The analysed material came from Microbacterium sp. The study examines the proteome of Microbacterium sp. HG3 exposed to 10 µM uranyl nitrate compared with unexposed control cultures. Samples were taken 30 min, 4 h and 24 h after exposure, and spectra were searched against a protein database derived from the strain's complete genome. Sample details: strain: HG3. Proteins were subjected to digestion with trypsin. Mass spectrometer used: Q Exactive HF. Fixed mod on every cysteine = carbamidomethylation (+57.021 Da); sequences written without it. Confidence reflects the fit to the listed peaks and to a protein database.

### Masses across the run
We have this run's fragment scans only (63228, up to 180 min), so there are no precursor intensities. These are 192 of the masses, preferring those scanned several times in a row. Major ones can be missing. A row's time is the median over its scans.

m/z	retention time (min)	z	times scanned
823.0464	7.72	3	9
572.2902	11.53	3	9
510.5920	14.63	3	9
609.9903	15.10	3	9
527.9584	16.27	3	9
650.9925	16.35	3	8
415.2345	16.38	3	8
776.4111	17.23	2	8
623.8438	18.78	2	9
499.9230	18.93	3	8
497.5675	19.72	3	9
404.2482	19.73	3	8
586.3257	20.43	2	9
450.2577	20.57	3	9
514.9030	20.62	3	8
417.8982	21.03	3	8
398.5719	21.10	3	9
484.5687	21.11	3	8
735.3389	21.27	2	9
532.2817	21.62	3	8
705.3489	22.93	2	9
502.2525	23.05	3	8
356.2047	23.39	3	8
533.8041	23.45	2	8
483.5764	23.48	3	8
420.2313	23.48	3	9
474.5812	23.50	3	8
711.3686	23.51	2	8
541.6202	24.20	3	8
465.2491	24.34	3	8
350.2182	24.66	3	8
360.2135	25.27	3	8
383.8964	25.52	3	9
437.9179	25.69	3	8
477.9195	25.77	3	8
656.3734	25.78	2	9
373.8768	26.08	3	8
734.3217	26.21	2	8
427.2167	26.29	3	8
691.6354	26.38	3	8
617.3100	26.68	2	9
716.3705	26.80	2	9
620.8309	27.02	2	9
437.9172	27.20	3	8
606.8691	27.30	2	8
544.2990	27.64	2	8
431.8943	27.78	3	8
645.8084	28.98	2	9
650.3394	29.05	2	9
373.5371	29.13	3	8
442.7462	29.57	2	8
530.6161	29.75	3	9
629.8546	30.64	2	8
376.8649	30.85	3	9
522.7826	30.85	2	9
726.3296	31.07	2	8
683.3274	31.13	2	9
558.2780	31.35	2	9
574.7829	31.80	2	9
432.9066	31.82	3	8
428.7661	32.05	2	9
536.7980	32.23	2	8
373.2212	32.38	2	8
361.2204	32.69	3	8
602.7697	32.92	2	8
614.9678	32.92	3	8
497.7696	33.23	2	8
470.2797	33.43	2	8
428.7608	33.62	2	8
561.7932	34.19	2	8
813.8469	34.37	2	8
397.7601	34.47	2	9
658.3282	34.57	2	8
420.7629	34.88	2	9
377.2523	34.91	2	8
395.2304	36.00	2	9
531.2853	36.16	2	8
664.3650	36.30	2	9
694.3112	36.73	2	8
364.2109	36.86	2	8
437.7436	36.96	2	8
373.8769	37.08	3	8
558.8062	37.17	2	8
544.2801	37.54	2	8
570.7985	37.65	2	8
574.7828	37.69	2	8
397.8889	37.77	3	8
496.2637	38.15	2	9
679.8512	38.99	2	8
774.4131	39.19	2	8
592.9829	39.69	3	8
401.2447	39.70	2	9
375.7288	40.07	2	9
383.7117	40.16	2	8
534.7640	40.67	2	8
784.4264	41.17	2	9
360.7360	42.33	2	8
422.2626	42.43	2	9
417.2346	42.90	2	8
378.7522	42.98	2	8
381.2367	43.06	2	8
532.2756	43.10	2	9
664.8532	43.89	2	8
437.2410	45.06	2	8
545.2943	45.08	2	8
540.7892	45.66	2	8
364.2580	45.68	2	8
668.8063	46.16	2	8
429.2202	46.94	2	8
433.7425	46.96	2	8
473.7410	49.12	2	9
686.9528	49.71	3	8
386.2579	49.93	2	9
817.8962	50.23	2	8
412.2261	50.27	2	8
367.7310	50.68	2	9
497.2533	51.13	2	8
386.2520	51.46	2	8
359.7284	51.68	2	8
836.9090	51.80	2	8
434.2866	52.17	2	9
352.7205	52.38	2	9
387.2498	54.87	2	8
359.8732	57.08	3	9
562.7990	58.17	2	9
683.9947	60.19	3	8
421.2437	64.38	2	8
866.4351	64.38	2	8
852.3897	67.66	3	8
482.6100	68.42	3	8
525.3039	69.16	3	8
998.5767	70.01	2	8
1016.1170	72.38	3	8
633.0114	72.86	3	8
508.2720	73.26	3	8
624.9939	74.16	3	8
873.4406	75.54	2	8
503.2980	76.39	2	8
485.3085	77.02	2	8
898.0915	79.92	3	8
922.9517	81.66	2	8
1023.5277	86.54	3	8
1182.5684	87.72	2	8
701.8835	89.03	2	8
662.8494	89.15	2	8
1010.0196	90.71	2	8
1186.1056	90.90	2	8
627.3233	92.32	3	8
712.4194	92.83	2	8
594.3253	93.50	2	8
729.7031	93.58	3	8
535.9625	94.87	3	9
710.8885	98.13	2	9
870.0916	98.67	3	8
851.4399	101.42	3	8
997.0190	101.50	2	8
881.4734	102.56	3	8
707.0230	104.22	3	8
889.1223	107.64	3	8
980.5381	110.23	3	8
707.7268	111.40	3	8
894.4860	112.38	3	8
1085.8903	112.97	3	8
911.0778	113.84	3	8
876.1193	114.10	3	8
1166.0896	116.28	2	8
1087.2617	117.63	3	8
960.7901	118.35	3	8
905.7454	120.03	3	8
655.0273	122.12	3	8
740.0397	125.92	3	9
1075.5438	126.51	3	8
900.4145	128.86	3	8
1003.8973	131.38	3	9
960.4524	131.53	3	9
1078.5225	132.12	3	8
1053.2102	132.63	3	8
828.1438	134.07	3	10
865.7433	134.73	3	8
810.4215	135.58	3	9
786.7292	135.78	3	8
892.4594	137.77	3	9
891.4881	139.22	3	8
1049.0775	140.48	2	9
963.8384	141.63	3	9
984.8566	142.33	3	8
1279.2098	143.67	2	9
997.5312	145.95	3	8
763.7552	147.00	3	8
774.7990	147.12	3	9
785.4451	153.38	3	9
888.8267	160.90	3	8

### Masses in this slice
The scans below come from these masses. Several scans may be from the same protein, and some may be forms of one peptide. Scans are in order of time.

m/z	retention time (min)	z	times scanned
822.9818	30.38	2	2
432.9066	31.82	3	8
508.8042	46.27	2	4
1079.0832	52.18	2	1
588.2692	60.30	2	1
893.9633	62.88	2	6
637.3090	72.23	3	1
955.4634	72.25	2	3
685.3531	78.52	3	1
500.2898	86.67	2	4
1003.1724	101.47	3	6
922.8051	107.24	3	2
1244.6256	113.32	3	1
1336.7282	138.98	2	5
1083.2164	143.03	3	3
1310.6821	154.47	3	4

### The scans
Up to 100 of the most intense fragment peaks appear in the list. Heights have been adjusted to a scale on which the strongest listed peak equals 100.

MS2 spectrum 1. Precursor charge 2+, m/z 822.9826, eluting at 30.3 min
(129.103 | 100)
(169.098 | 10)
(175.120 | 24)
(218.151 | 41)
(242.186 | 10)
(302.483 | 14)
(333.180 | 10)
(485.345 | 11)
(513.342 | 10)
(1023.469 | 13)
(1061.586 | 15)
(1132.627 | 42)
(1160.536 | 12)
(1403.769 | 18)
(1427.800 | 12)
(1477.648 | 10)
Fragment matches:
- 218.151: y2 +AK
- 333.180: y3 +D
- 1061.586: y10
- 1132.627: y11 +A
- 1403.769: y14 +SAI
- 242.186: b2 +KL
- 513.342: b5 +SAI
- 1427.800: b14
- 129.103: y1-H2O
- 485.345: a5
Peptide: KLSAIAESATLKVDAK (confidence 0.90)
Protein: Aminotransferase (PWF71_13545, A0AAJ5SKU3, Microbacterium maritypicum)

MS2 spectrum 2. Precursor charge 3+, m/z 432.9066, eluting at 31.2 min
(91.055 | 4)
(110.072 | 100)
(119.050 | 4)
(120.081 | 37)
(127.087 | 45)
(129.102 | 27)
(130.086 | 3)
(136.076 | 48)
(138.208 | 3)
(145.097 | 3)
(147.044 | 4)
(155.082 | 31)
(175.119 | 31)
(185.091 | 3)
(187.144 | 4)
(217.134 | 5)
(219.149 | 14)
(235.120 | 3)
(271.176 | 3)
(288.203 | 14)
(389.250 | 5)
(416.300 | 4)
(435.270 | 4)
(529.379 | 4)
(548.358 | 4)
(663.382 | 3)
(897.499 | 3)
Fragment matches:
- 175.119: y1 +R
- 288.203: y2 +L
- 435.270: y3 +F
- 548.358: y4 +I
- 663.382: y5 +D
- 235.120: b2 +HP
- 271.176: y2-NH3
- 127.087: internal PG-CO
- 155.082: internal PG
- 110.072: imm. H
- 120.081: imm. F
Peptide: HPGKDVDIFLR (confidence 0.99)

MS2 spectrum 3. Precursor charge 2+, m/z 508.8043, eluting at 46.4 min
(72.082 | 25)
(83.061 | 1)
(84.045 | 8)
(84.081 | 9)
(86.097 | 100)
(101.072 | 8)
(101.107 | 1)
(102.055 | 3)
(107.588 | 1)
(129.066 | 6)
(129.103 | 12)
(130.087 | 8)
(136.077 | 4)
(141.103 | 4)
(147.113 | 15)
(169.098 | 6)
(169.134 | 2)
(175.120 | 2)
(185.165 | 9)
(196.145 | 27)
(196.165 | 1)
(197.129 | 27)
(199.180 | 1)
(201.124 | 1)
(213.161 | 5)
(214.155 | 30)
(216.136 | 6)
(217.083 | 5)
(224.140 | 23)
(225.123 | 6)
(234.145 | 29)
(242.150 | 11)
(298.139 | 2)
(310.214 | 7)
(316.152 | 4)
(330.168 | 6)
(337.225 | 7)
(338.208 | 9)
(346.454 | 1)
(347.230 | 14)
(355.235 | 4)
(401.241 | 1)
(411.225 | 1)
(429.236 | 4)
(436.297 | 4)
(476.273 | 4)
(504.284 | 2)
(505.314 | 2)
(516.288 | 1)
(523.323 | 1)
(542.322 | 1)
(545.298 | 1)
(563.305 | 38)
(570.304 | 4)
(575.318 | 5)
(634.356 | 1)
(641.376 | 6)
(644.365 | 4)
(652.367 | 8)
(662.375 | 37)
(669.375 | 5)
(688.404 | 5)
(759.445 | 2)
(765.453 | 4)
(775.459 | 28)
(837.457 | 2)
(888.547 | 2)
Fragment matches:
- 147.113: y1 +K
- 234.145: y2 +S
- 347.230: y3 +L
- 476.273: y4 +E
- 563.305: y5 +S
- 662.375: y6 +V
- 775.459: y7 +I
- 888.547: y8 +L
- 242.150: b2 +QL
- 355.235: b3 +I
- 129.103: y1-H2O
- 130.087: y1-NH3
- 216.136: y2-H2O
- 545.298: y5-H2O
- 644.365: y6-H2O
- 224.140: b2-H2O
- 225.123: b2-NH3
- 337.225: b3-H2O
- 338.208: b3-NH3
- 436.297: b4-H2O
- 523.323: b5-H2O
- 652.367: b6-H2O
- 765.453: b7-H2O
- 101.072: a1
- 214.155: a2
- 185.165: internal IV-CO
- 201.124: internal LS
- 213.161: internal IV
- 217.083: internal SE
- 298.139: internal VSE-H2O
- 316.152: internal VSE
- 330.168: internal SEL
- 429.236: internal IVSE
- 72.082: imm. V
- 84.045: imm. E-H2O
- 84.081: imm. K-NH3
- 86.097: imm. L/I
- 101.107: imm. K
- 102.055: imm. E
Peptide: QLIVSELSK (confidence 0.99)
Protein: Aminotransferase (PWF71_13545, A0AAJ5SKU3, Microbacterium maritypicum)

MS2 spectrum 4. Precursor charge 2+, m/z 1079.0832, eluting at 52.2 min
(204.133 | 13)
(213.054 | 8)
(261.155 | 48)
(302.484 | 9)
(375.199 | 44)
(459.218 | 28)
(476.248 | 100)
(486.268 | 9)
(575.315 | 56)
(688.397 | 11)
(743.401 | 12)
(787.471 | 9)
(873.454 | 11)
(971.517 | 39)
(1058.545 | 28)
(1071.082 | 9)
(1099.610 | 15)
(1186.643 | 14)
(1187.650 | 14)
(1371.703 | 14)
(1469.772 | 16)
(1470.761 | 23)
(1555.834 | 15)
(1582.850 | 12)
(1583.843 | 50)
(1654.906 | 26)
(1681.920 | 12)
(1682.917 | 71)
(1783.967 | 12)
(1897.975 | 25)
Fragment matches:
- 204.133: y2 +GK
- 261.155: y3 +G
- 375.199: y4 +N
- 476.248: y5 +T
- 575.315: y6 +V
- 688.397: y7 +I
- 787.471: y8 +V
- 1099.610: y11 +PSQ
- 1186.643: y12 +S
- 486.268: b4
- 743.401: b7 +SGL
- 971.517: b9 +EV
- 1058.545: b10 +S
- 1469.772: b14
- 1582.850: b15 +I
- 1681.920: b16 +V
- 459.218: y5-NH3
- 1187.650: y12 13C
Peptide: TLRDSGLEVSPSQVIVTNGGK (confidence 0.99)
Protein: Aminotransferase (PWF71_13545, A0AAJ5SKU3, Microbacterium maritypicum)

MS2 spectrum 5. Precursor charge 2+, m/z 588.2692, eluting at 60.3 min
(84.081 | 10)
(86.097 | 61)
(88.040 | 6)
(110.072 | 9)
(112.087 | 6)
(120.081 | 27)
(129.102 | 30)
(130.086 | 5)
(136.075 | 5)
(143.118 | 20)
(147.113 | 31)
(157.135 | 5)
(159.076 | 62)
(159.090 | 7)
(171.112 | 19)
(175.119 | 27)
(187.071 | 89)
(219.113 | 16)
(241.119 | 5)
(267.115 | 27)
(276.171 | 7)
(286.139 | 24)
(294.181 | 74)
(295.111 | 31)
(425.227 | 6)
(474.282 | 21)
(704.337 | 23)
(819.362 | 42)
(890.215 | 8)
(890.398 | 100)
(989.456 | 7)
Fragment matches:
- 175.119: y1 +R
- 474.282: y3 +LW
- 704.337: y5 +DD
- 819.362: y6 +D
- 890.398: y7 +A
- 187.071: b2 +DA
- 286.139: b3 +V
- 88.040: a1
- 159.076: a2
- 143.118: internal AV-CO
- 171.112: internal AV
- 86.097: imm. L/I
- 112.087: imm. R-NH3
- 159.090: imm. W
Peptide: DAVADDDLWR (confidence 0.99)

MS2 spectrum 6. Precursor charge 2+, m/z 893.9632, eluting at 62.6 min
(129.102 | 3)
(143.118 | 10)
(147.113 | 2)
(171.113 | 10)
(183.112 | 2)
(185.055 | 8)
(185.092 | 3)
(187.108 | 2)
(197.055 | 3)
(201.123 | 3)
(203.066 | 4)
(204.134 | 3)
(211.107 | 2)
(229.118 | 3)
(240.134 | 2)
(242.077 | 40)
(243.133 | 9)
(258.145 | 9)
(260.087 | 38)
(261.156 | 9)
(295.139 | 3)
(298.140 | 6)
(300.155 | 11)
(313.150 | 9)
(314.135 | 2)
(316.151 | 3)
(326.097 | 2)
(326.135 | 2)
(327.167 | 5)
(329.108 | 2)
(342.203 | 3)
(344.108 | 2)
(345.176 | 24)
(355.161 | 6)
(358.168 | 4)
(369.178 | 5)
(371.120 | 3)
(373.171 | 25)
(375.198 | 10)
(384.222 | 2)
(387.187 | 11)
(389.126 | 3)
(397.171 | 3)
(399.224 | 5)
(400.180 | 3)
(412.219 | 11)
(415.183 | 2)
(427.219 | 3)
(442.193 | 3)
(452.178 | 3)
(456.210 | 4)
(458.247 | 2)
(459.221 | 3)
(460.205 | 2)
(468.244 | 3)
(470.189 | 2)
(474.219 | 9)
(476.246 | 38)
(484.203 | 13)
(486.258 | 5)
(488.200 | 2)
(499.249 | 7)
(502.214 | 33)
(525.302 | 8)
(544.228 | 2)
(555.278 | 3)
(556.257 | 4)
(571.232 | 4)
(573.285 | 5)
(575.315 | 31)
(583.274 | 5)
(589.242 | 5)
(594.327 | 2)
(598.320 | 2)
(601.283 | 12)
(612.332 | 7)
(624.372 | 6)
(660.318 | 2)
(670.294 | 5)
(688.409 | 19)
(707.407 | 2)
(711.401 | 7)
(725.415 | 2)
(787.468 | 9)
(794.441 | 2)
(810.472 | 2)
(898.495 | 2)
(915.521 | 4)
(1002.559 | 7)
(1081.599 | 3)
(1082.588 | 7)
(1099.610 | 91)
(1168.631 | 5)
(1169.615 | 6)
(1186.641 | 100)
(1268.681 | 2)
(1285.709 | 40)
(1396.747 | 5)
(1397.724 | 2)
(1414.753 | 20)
Relative to scan 4, this peptide measures about 370.24 Da lighter. The peaks in common include scan 4's y2, y3, y4, y5, y6, y8, y11 and y12. Moved by the same mass: that scan's b7 to 373.171 (b4 here), b9 to 601.283 (b6 here).
Fragment matches:
- 147.113: y1 +K
- 204.134: y2 +G
- 261.156: y3 +G
- 375.198: y4 +N
- 476.246: y5 +T
- 575.315: y6 +V
- 787.468: y8 +VI
- 915.521: y9 +Q
- 1002.559: y10 +S
- 1099.610: y11 +P
- 1186.641: y12 +S
- 1285.709: y13 +V
- 1414.753: y14 +E
- 203.066: b2 +DS
- 260.087: b3 +G
- 373.171: b4 +L
- 502.214: b5 +E
- 601.283: b6 +V
- 129.102: y1-H2O
- 187.108: y2-NH3
- 358.168: y4-NH3
- 459.221: y5-NH3
- 898.495: y9-NH3
- 1081.599: y11-H2O
- 1082.588: y11-NH3
- 1168.631: y12-H2O
- 1169.615: y12-NH3
- 1268.681: y13-NH3
- 1396.747: y14-H2O
- 1397.724: y14-NH3
- 185.055: b2-H2O
- 242.077: b3-H2O
- 355.161: b4-H2O
- 484.203: b5-H2O
- 583.274: b6-H2O
- 345.176: a4
- 474.219: a5
- 573.285: a6
- 143.118: internal GL-CO
- 171.113: internal GL
- 183.112: internal VT-H2O
- 185.092: internal SP
- 201.123: internal VT
- 211.107: internal EV-H2O
- 229.118: internal EV
- 240.134: internal SGL-H2O
- 243.133: internal LE
- 258.145: internal SGL
- 295.139: internal PSQ-H2O
- 298.140: internal EVS-H2O
- 300.155: internal GLE
- 313.150: internal PSQ
- 316.151: internal EVS
- 342.203: internal LEV
- 387.187: internal SGLE
- 399.224: internal GLEV
- 400.180: internal SPSQ
- 412.219: internal PSQV
- 525.302: internal PSQVI
- 624.372: internal PSQVIV
Peptide: DSGLEVSPSQVIVTNGGK (confidence 0.99)
Protein: Aminotransferase (PWF71_13545, A0AAJ5SKU3, Microbacterium maritypicum)

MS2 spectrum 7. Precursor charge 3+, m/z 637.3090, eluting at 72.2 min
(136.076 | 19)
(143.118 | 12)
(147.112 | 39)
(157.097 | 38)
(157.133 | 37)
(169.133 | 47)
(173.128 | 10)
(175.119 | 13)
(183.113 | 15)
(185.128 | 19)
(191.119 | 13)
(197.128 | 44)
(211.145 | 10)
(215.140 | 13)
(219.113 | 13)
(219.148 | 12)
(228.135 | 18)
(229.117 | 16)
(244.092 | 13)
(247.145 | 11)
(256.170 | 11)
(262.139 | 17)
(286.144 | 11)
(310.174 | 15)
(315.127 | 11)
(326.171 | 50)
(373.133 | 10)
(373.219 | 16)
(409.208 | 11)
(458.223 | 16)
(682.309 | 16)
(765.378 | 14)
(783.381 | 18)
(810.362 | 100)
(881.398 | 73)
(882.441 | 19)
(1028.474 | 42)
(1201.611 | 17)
Fragment matches:
- 147.112: y1 +K
- 310.174: y2 +Y
- 682.309: y5 +DQE
- 810.362: y7 +GA
- 881.398: y8 +A
- 1028.474: y9 +F
- 185.128: b2 +LA
- 458.223: b5 +DGT
- 783.381: b8 +PVE
- 882.441: b9 +V
- 765.378: b8-H2O
- 157.133: a2
- 169.133: internal PV-CO
- 191.119: internal FA-CO
- 197.128: internal PV
- 219.113: internal FA
- 219.148: internal VF-CO
- 229.117: internal VE
- 244.092: internal DQ
- 247.145: internal VF
- 315.127: internal ADQ
- 326.171: internal PVE
- 373.133: internal DQE
- 136.076: imm. Y
Peptide: LADGTPVEVFAGADQEYK (confidence 0.99)
Protein: Aminotransferase (PWF71_13545, A0AAJ5SKU3, Microbacterium maritypicum)

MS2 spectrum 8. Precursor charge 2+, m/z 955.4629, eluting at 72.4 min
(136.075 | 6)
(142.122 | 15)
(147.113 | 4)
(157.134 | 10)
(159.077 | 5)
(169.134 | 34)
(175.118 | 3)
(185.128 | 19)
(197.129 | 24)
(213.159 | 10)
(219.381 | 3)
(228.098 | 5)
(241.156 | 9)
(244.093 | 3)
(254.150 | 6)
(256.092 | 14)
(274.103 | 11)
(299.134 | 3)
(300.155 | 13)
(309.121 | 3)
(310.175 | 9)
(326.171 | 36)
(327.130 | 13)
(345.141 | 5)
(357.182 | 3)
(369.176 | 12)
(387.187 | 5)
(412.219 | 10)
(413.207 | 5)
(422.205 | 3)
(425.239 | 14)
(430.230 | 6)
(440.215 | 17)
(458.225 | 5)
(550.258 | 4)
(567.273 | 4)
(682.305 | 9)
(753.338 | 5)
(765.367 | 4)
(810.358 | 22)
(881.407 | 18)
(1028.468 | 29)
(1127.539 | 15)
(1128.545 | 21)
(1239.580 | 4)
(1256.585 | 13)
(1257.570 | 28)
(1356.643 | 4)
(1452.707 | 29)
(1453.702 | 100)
The same neutral mass as scan 7, at another charge and at about the same time. Shared peaks include scan 7's b2, b5, y1, y2, y5, y7, y8 and y9.
Fragment matches:
- 147.113: y1 +K
- 310.175: y2 +Y
- 567.273: y4 +QE
- 682.305: y5 +D
- 753.338: y6 +A
- 810.358: y7 +G
- 881.407: y8 +A
- 1028.468: y9 +F
- 1127.539: y10 +V
- 1256.585: y11 +E
- 1452.707: y13 +PV
- 185.128: b2 +LA
- 300.155: b3 +D
- 357.182: b4 +G
- 458.225: b5 +T
- 550.258: y4-NH3
- 440.215: b5-H2O
- 765.367: b8-H2O
- 1453.702: b15-H2O
- 157.134: a2
- 430.230: a5
- 159.077: internal GT
- 169.134: internal PV-CO
- 197.129: internal PV
- 244.093: internal DQ
- 256.092: internal DGT-H2O
- 274.103: internal DGT
- 326.171: internal PVE
- 345.141: internal ADGT
- 425.239: internal PVEV
- 136.075: imm. Y
- 1128.545: y10 13C
Peptide: LADGTPVEVFAGADQEYK (confidence 0.99)
Protein: Aminotransferase (PWF71_13545, A0AAJ5SKU3, Microbacterium maritypicum)

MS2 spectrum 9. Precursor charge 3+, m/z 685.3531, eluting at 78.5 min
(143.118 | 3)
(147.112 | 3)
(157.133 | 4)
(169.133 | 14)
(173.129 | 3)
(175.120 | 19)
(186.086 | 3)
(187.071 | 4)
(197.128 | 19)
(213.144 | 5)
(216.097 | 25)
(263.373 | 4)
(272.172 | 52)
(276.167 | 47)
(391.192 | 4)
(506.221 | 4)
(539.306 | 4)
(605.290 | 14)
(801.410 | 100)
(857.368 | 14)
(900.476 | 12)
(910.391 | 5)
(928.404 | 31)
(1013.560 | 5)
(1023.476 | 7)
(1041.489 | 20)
Fragment matches:
- 175.120: y1 +R
- 276.167: y2 +T
- 391.192: y3 +D
- 506.221: y4 +D
- 605.290: y5 +V
- 801.410: y7 +PV
- 900.476: y8 +V
- 1013.560: y9 +L
- 857.368: b10
- 928.404: b11 +A
- 1041.489: b12 +L
- 910.391: b11-H2O
- 1023.476: b12-H2O
- 169.133: internal VP-CO
- 187.071: internal GE
- 197.128: internal VP
Peptide: SPSAAAGEGEALLVPVVDDTR (confidence 0.99)
Protein: FHA domain-containing protein (MLI01_16230, A0A4Y4B4R6, Microbacterium maritypicum)

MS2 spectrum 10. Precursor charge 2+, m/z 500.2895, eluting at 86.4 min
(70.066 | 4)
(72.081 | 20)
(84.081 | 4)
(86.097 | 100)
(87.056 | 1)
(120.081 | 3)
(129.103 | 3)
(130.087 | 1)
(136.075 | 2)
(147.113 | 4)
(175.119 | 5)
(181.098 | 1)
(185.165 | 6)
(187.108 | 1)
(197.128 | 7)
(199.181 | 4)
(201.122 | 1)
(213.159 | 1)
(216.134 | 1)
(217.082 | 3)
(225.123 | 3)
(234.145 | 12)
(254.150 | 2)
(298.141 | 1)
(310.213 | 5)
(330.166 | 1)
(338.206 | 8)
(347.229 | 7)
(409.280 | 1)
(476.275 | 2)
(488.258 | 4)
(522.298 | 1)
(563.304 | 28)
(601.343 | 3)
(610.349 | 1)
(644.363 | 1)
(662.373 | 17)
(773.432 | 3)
Relative to scan 3, this peptide measures about 17.03 Da lighter. Recurring here: that scan's y1, y2, y3, y4, y5 and y6. Moved by the same mass: that scan's b2 to 225.123, b3 to 338.206.
Fragment matches:
- 147.113: y1 +K
- 234.145: y2 +S
- 347.229: y3 +L
- 476.275: y4 +E
- 563.304: y5 +S
- 662.373: y6 +V
- 225.123: b2 +(-17.03)-QL
- 338.206: b3 +I
- 129.103: y1-H2O
- 130.087: y1-NH3
- 216.134: y2-H2O
- 644.363: y6-H2O
- 197.128: a2
- 310.213: a3
- 185.165: internal IV-CO
- 187.108: internal VS
- 201.122: internal LS
- 213.159: internal IV
- 217.082: internal SE
- 330.166: internal SEL
- 72.081: imm. V
- 84.081: imm. K-NH3
- 86.097: imm. L/I
Peptide: (-17.03)-QLIVSELSK (confidence 0.99)
Protein: Aminotransferase (PWF71_13545, A0AAJ5SKU3, Microbacterium maritypicum)

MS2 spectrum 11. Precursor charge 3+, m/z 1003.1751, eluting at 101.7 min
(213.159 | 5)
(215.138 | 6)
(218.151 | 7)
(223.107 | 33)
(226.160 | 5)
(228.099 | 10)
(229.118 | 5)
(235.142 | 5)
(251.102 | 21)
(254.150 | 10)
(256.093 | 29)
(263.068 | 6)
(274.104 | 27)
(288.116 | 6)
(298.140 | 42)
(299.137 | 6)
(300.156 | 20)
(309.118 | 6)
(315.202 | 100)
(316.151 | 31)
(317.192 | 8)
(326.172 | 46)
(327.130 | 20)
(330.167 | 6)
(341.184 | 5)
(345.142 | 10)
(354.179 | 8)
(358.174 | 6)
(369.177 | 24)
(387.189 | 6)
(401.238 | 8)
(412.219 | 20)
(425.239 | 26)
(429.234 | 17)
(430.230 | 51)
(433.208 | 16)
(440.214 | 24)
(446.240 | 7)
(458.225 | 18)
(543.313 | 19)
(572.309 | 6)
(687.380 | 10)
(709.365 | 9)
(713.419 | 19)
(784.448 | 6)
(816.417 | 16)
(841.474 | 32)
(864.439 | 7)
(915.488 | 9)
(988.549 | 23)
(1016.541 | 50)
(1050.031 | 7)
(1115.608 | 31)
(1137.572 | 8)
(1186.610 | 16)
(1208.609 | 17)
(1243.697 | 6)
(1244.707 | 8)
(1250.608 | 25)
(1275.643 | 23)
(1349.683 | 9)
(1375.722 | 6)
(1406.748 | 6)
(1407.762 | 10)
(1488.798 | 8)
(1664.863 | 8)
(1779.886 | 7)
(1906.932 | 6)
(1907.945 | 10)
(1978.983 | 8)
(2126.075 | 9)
Compared with scan 8, this peptide measures about 1097.59 Da heavier. The peaks in common include scan 8's b3 and b5. Moved by the same mass: that scan's y4 to 1664.863 (y14 here), y5 to 1779.886 (y15 here), y7 to 1907.945 (y17 here), y8 to 1978.983 (y18 here), y9 to 2126.075 (y19 here).
Fragment matches:
- 317.192: y3 +AAR
- 446.240: y4 +E
- 687.380: y6 +QL
- 816.417: y7 +E
- 915.488: y8 +V
- 1016.541: y9 +T
- 1115.608: y10 +V
- 1243.697: y11 +K
- 1406.748: y12 +Y
- 1664.863: y14 +Q(+0.98)E
- 1779.886: y15 +D
- 1907.945: y17 +GA
- 1978.983: y18 +A
- 2126.075: y19 +F
- 1275.643: y23^2
- 300.156: b3 +LAD
- 458.225: b5 +GT
- 440.214: b5-H2O
- 864.439: b9-H2O
- 430.230: a5
- 256.093: internal DGT-H2O
- 274.104: internal DGT
- 326.172: internal PVE
- 330.167: internal TVE
- 345.142: internal ADGT
- 425.239: internal PVEV
- 429.234: internal VTVE
- 572.309: internal PVEVF
- 1244.707: y11 13C
- 1407.762: y12 13C
Peptide: LADGTPVEVFAGADQ(+0.98)EYKVTVEQLEAAR (confidence 0.90)
Protein: Aminotransferase (PWF71_13545, A0AAJ5SKU3, Microbacterium maritypicum)

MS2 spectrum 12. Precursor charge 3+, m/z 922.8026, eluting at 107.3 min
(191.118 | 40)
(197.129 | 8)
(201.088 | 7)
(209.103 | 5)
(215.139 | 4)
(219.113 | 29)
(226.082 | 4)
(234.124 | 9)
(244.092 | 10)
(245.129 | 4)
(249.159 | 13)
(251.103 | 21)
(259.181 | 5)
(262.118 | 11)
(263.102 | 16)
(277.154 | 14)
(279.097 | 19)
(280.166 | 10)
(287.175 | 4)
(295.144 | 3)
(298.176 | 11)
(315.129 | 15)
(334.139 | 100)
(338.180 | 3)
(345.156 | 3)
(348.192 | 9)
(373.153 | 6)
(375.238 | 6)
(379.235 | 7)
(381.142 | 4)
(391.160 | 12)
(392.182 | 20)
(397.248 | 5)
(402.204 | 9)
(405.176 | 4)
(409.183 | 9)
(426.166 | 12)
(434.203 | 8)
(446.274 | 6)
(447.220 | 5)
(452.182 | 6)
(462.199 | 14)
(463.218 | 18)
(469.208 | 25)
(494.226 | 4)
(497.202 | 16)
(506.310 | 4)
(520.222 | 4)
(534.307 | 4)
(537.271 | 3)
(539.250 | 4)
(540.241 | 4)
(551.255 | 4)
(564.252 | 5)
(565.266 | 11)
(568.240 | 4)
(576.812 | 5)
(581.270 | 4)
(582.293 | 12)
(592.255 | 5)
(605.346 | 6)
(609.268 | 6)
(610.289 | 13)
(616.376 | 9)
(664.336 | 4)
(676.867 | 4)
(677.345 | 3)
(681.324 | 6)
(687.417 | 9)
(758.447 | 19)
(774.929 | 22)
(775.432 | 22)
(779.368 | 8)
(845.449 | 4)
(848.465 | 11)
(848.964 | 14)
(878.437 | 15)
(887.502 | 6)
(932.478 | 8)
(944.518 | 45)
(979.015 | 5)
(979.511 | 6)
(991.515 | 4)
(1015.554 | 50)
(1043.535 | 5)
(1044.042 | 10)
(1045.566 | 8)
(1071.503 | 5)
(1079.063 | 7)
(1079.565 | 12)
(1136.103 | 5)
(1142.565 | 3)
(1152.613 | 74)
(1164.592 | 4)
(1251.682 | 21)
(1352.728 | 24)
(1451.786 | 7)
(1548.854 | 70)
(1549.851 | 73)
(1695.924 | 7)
Fragment matches:
- 375.238: y3 +SIR
- 446.274: y4 +A
- 616.376: y6 +GL
- 687.417: y7 +A
- 758.447: y8 +A
- 887.502: y9 +E
- 944.518: y10 +G
- 1015.554: y11 +A
- 1152.613: y12 +H
- 576.812: y12^2
- 1251.682: y13 +V
- 1352.728: y14 +T
- 676.867: y14^2
- 1451.786: y15 +V
- 1548.854: y16 +P
- 774.929: y16^2
- 1695.924: y17 +F
- 848.465: y17^2
- 979.015: y19^2 +NF
- 1043.535: y20^2 +E
- 1079.063: y21^2 +A
- 219.113: b2 +AF
- 334.139: b3 +D
- 497.202: b4 +Y
- 610.289: b5 +L
- 681.324: b6 +A
- 191.118: a2
- 469.208: a4
- 582.293: a5
- 197.129: internal PV
- 201.088: internal AE
- 209.103: internal HA
- 226.082: internal EN-H2O
- 234.124: internal NF-CO
- 244.092: internal EN
- 245.129: internal FP
- 249.159: internal YL-CO
- 251.103: internal DY-CO
- 262.118: internal NF
- 263.102: internal FD
- 277.154: internal YL
- 279.097: internal DY
- 280.166: internal PVT-H2O
- 295.144: internal FF
- 298.176: internal PVT
- 315.129: internal AEN
- 338.180: internal TVH
- 348.192: internal YLA
- 373.153: internal ENF-H2O
- 391.160: internal ENF
- 392.182: internal DYL
- 426.166: internal FDY
- 462.199: internal AENF
- 463.218: internal DYLA
- 534.307: internal PVTVH
- 539.250: internal FDYL
- 605.346: internal PVTVHA
- 775.432: y16^2 13C
- 848.964: y17^2 13C
- 979.511: y19^2 13C
- 1044.042: y20^2 13C
- 1079.565: y21^2 13C
- 1549.851: y16 13C
Peptide: AFDYLAENFFPVTVHAGEAAGLASIR (confidence 0.99)

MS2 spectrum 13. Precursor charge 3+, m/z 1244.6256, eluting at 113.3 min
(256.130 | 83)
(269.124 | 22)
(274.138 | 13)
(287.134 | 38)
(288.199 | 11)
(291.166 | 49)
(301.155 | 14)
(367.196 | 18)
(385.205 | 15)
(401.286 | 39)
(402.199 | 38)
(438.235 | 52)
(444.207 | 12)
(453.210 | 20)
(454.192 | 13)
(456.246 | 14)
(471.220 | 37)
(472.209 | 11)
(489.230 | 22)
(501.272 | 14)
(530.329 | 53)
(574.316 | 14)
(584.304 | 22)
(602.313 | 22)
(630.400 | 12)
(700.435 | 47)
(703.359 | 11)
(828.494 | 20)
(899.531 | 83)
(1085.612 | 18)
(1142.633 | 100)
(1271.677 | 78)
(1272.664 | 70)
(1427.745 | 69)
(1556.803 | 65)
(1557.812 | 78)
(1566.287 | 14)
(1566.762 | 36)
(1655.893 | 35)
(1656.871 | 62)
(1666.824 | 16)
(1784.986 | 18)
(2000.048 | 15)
Fragment matches:
- 288.199: y2 +LR
- 401.286: y3 +L
- 530.329: y4 +E
- 700.435: y6 +AV
- 828.494: y7 +Q
- 899.531: y8 +A
- 1085.612: y9 +W
- 1142.633: y10 +G
- 1271.677: y11 +E
- 1427.745: y13 +GV
- 1556.803: y14 +E
- 1655.893: y15 +V
- 274.138: b3 +TTA
- 402.199: b4 +Q
- 489.230: b5 +S
- 602.313: b6 +L
- 703.359: b7 +T
- 256.130: b3-H2O
- 471.220: b5-H2O
- 472.209: b5-NH3
- 584.304: b6-H2O
- 574.316: a6
- 269.124: internal AQS-H2O
- 287.134: internal AQS
- 385.205: internal VEGV
- 1557.812: y14 13C
Peptide: TTAQSLTSNWNDLATESGAKVEGVEGWAQAVELLR (confidence 0.99)

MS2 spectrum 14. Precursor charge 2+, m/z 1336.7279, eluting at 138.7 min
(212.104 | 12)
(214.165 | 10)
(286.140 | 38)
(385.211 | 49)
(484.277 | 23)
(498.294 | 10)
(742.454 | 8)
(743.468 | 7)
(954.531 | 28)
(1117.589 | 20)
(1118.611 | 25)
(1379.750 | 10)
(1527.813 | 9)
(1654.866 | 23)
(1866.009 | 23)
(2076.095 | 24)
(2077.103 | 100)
Fragment matches:
- 742.454: y7
- 954.531: y9 +PD
- 1117.589: y10 +Y
- 1379.750: y12 +YV
- 1654.866: y15 +GAF
- 2076.095: y19
- 286.140: b3 +IDG
- 498.294: b5 +LV
- 385.211: internal DGLV
Peptide: IDGLVVPNPLGAFYVYPDVQGLLGR (confidence 0.90)
Protein: Aminotransferase (PWF71_13545, A0AAJ5SKU3, Microbacterium maritypicum)

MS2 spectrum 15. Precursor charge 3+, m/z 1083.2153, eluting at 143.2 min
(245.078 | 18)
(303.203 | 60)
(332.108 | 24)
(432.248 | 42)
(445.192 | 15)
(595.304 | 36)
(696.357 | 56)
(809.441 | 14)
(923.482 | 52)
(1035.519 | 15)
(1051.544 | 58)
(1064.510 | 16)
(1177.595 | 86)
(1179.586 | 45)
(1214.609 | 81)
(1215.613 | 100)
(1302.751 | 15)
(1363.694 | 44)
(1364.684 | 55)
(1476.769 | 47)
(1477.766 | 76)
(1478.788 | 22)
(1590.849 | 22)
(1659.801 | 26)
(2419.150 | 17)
Fragment matches:
- 303.203: y3 +GVK
- 432.248: y4 +E
- 595.304: y5 +Y
- 696.357: y6 +T
- 809.441: y7 +L
- 923.482: y8 +N
- 1051.544: y9 +Q
- 1214.609: y10 +Y
- 1064.510: b10
- 1177.595: b11 +I
- 1363.694: b12 +W
- 1476.769: b13 +I
- 245.078: internal DE
- 332.108: internal SDE
- 445.192: internal ISDE
- 1215.613: y10 13C
- 1477.766: b13 13C
Peptide: AIGEWALEHGIWIISDEIYQNLTYEGVK (confidence 0.90)
Protein: Aminotransferase (PWF71_13545, A0AAJ5SKU3, Microbacterium maritypicum)

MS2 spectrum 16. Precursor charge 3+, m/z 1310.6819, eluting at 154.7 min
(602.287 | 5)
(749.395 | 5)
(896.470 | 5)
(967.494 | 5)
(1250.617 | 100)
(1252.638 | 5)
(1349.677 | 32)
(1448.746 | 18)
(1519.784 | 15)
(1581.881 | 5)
Fragment matches:
- 749.395: y7
- 896.470: y8 +F
- 967.494: y9 +A
- 1250.617: y12 +PGE
- 1349.677: y13 +V
- 1448.746: y14 +V
- 1519.784: y15 +A
- 602.287: b6
Peptide: TWGGVTPTTSLELADLILDQAEVAVVPGEAFGPSGYIR (confidence 0.30) / TWGGVTPTTSLELADLILDQAEVAVVPGEAFGPSGYLR (confidence 0.30)
The sequence fits with Ile and with Leu.
Protein: Aminotransferase (PWF71_13545, A0AAJ5SKU3, Microbacterium maritypicum), if the peptide is right

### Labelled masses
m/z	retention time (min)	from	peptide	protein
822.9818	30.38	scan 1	KLSAIAESATLKVDAK	Aminotransferase (A0AAJ5SKU3)
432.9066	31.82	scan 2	HPGKDVDIFLR	-
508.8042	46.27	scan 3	QLIVSELSK	Aminotransferase (A0AAJ5SKU3)
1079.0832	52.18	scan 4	TLRDSGLEVSPSQVIVTNGGK	Aminotransferase (A0AAJ5SKU3)
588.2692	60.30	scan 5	DAVADDDLWR	-
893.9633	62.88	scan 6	DSGLEVSPSQVIVTNGGK	Aminotransferase (A0AAJ5SKU3)
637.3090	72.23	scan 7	LADGTPVEVFAGADQEYK	Aminotransferase (A0AAJ5SKU3)
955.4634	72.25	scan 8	LADGTPVEVFAGADQEYK	Aminotransferase (A0AAJ5SKU3)
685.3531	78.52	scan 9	SPSAAAGEGEALLVPVVDDTR	FHA domain-containing protein (A0A4Y4B4R6)
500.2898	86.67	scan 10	(-17.03)-QLIVSELSK	Aminotransferase (A0AAJ5SKU3)
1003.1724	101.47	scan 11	LADGTPVEVFAGADQ(+0.98)EYKVTVEQLEAAR	Aminotransferase (A0AAJ5SKU3)
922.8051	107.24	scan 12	AFDYLAENFFPVTVHAGEAAGLASIR	-
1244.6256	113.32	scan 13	TTAQSLTSNWNDLATESGAKVEGVEGWAQAVELLR	-
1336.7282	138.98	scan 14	IDGLVVPNPLGAFYVYPDVQGLLGR	Aminotransferase (A0AAJ5SKU3)
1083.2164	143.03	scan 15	AIGEWALEHGIWIISDEIYQNLTYEGVK	Aminotransferase (A0AAJ5SKU3)
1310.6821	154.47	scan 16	TWGGVTPTTSLELADLILDQAEVAVVPGEAFGPSGYIR (only a guess)	Aminotransferase (A0AAJ5SKU3), if the peptide is right

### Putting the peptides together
- Scans 1, 3, 4, 6, 7, 8, 10, 11, 14 and 15: 8 peptides of Aminotransferase (PWF71_13545, A0AAJ5SKU3, Microbacterium maritypicum). These scans cover residues 10-25, 85-105, 138-165, 192-219 and 306-339 of its 399 residues. Scan 16 may belong here too.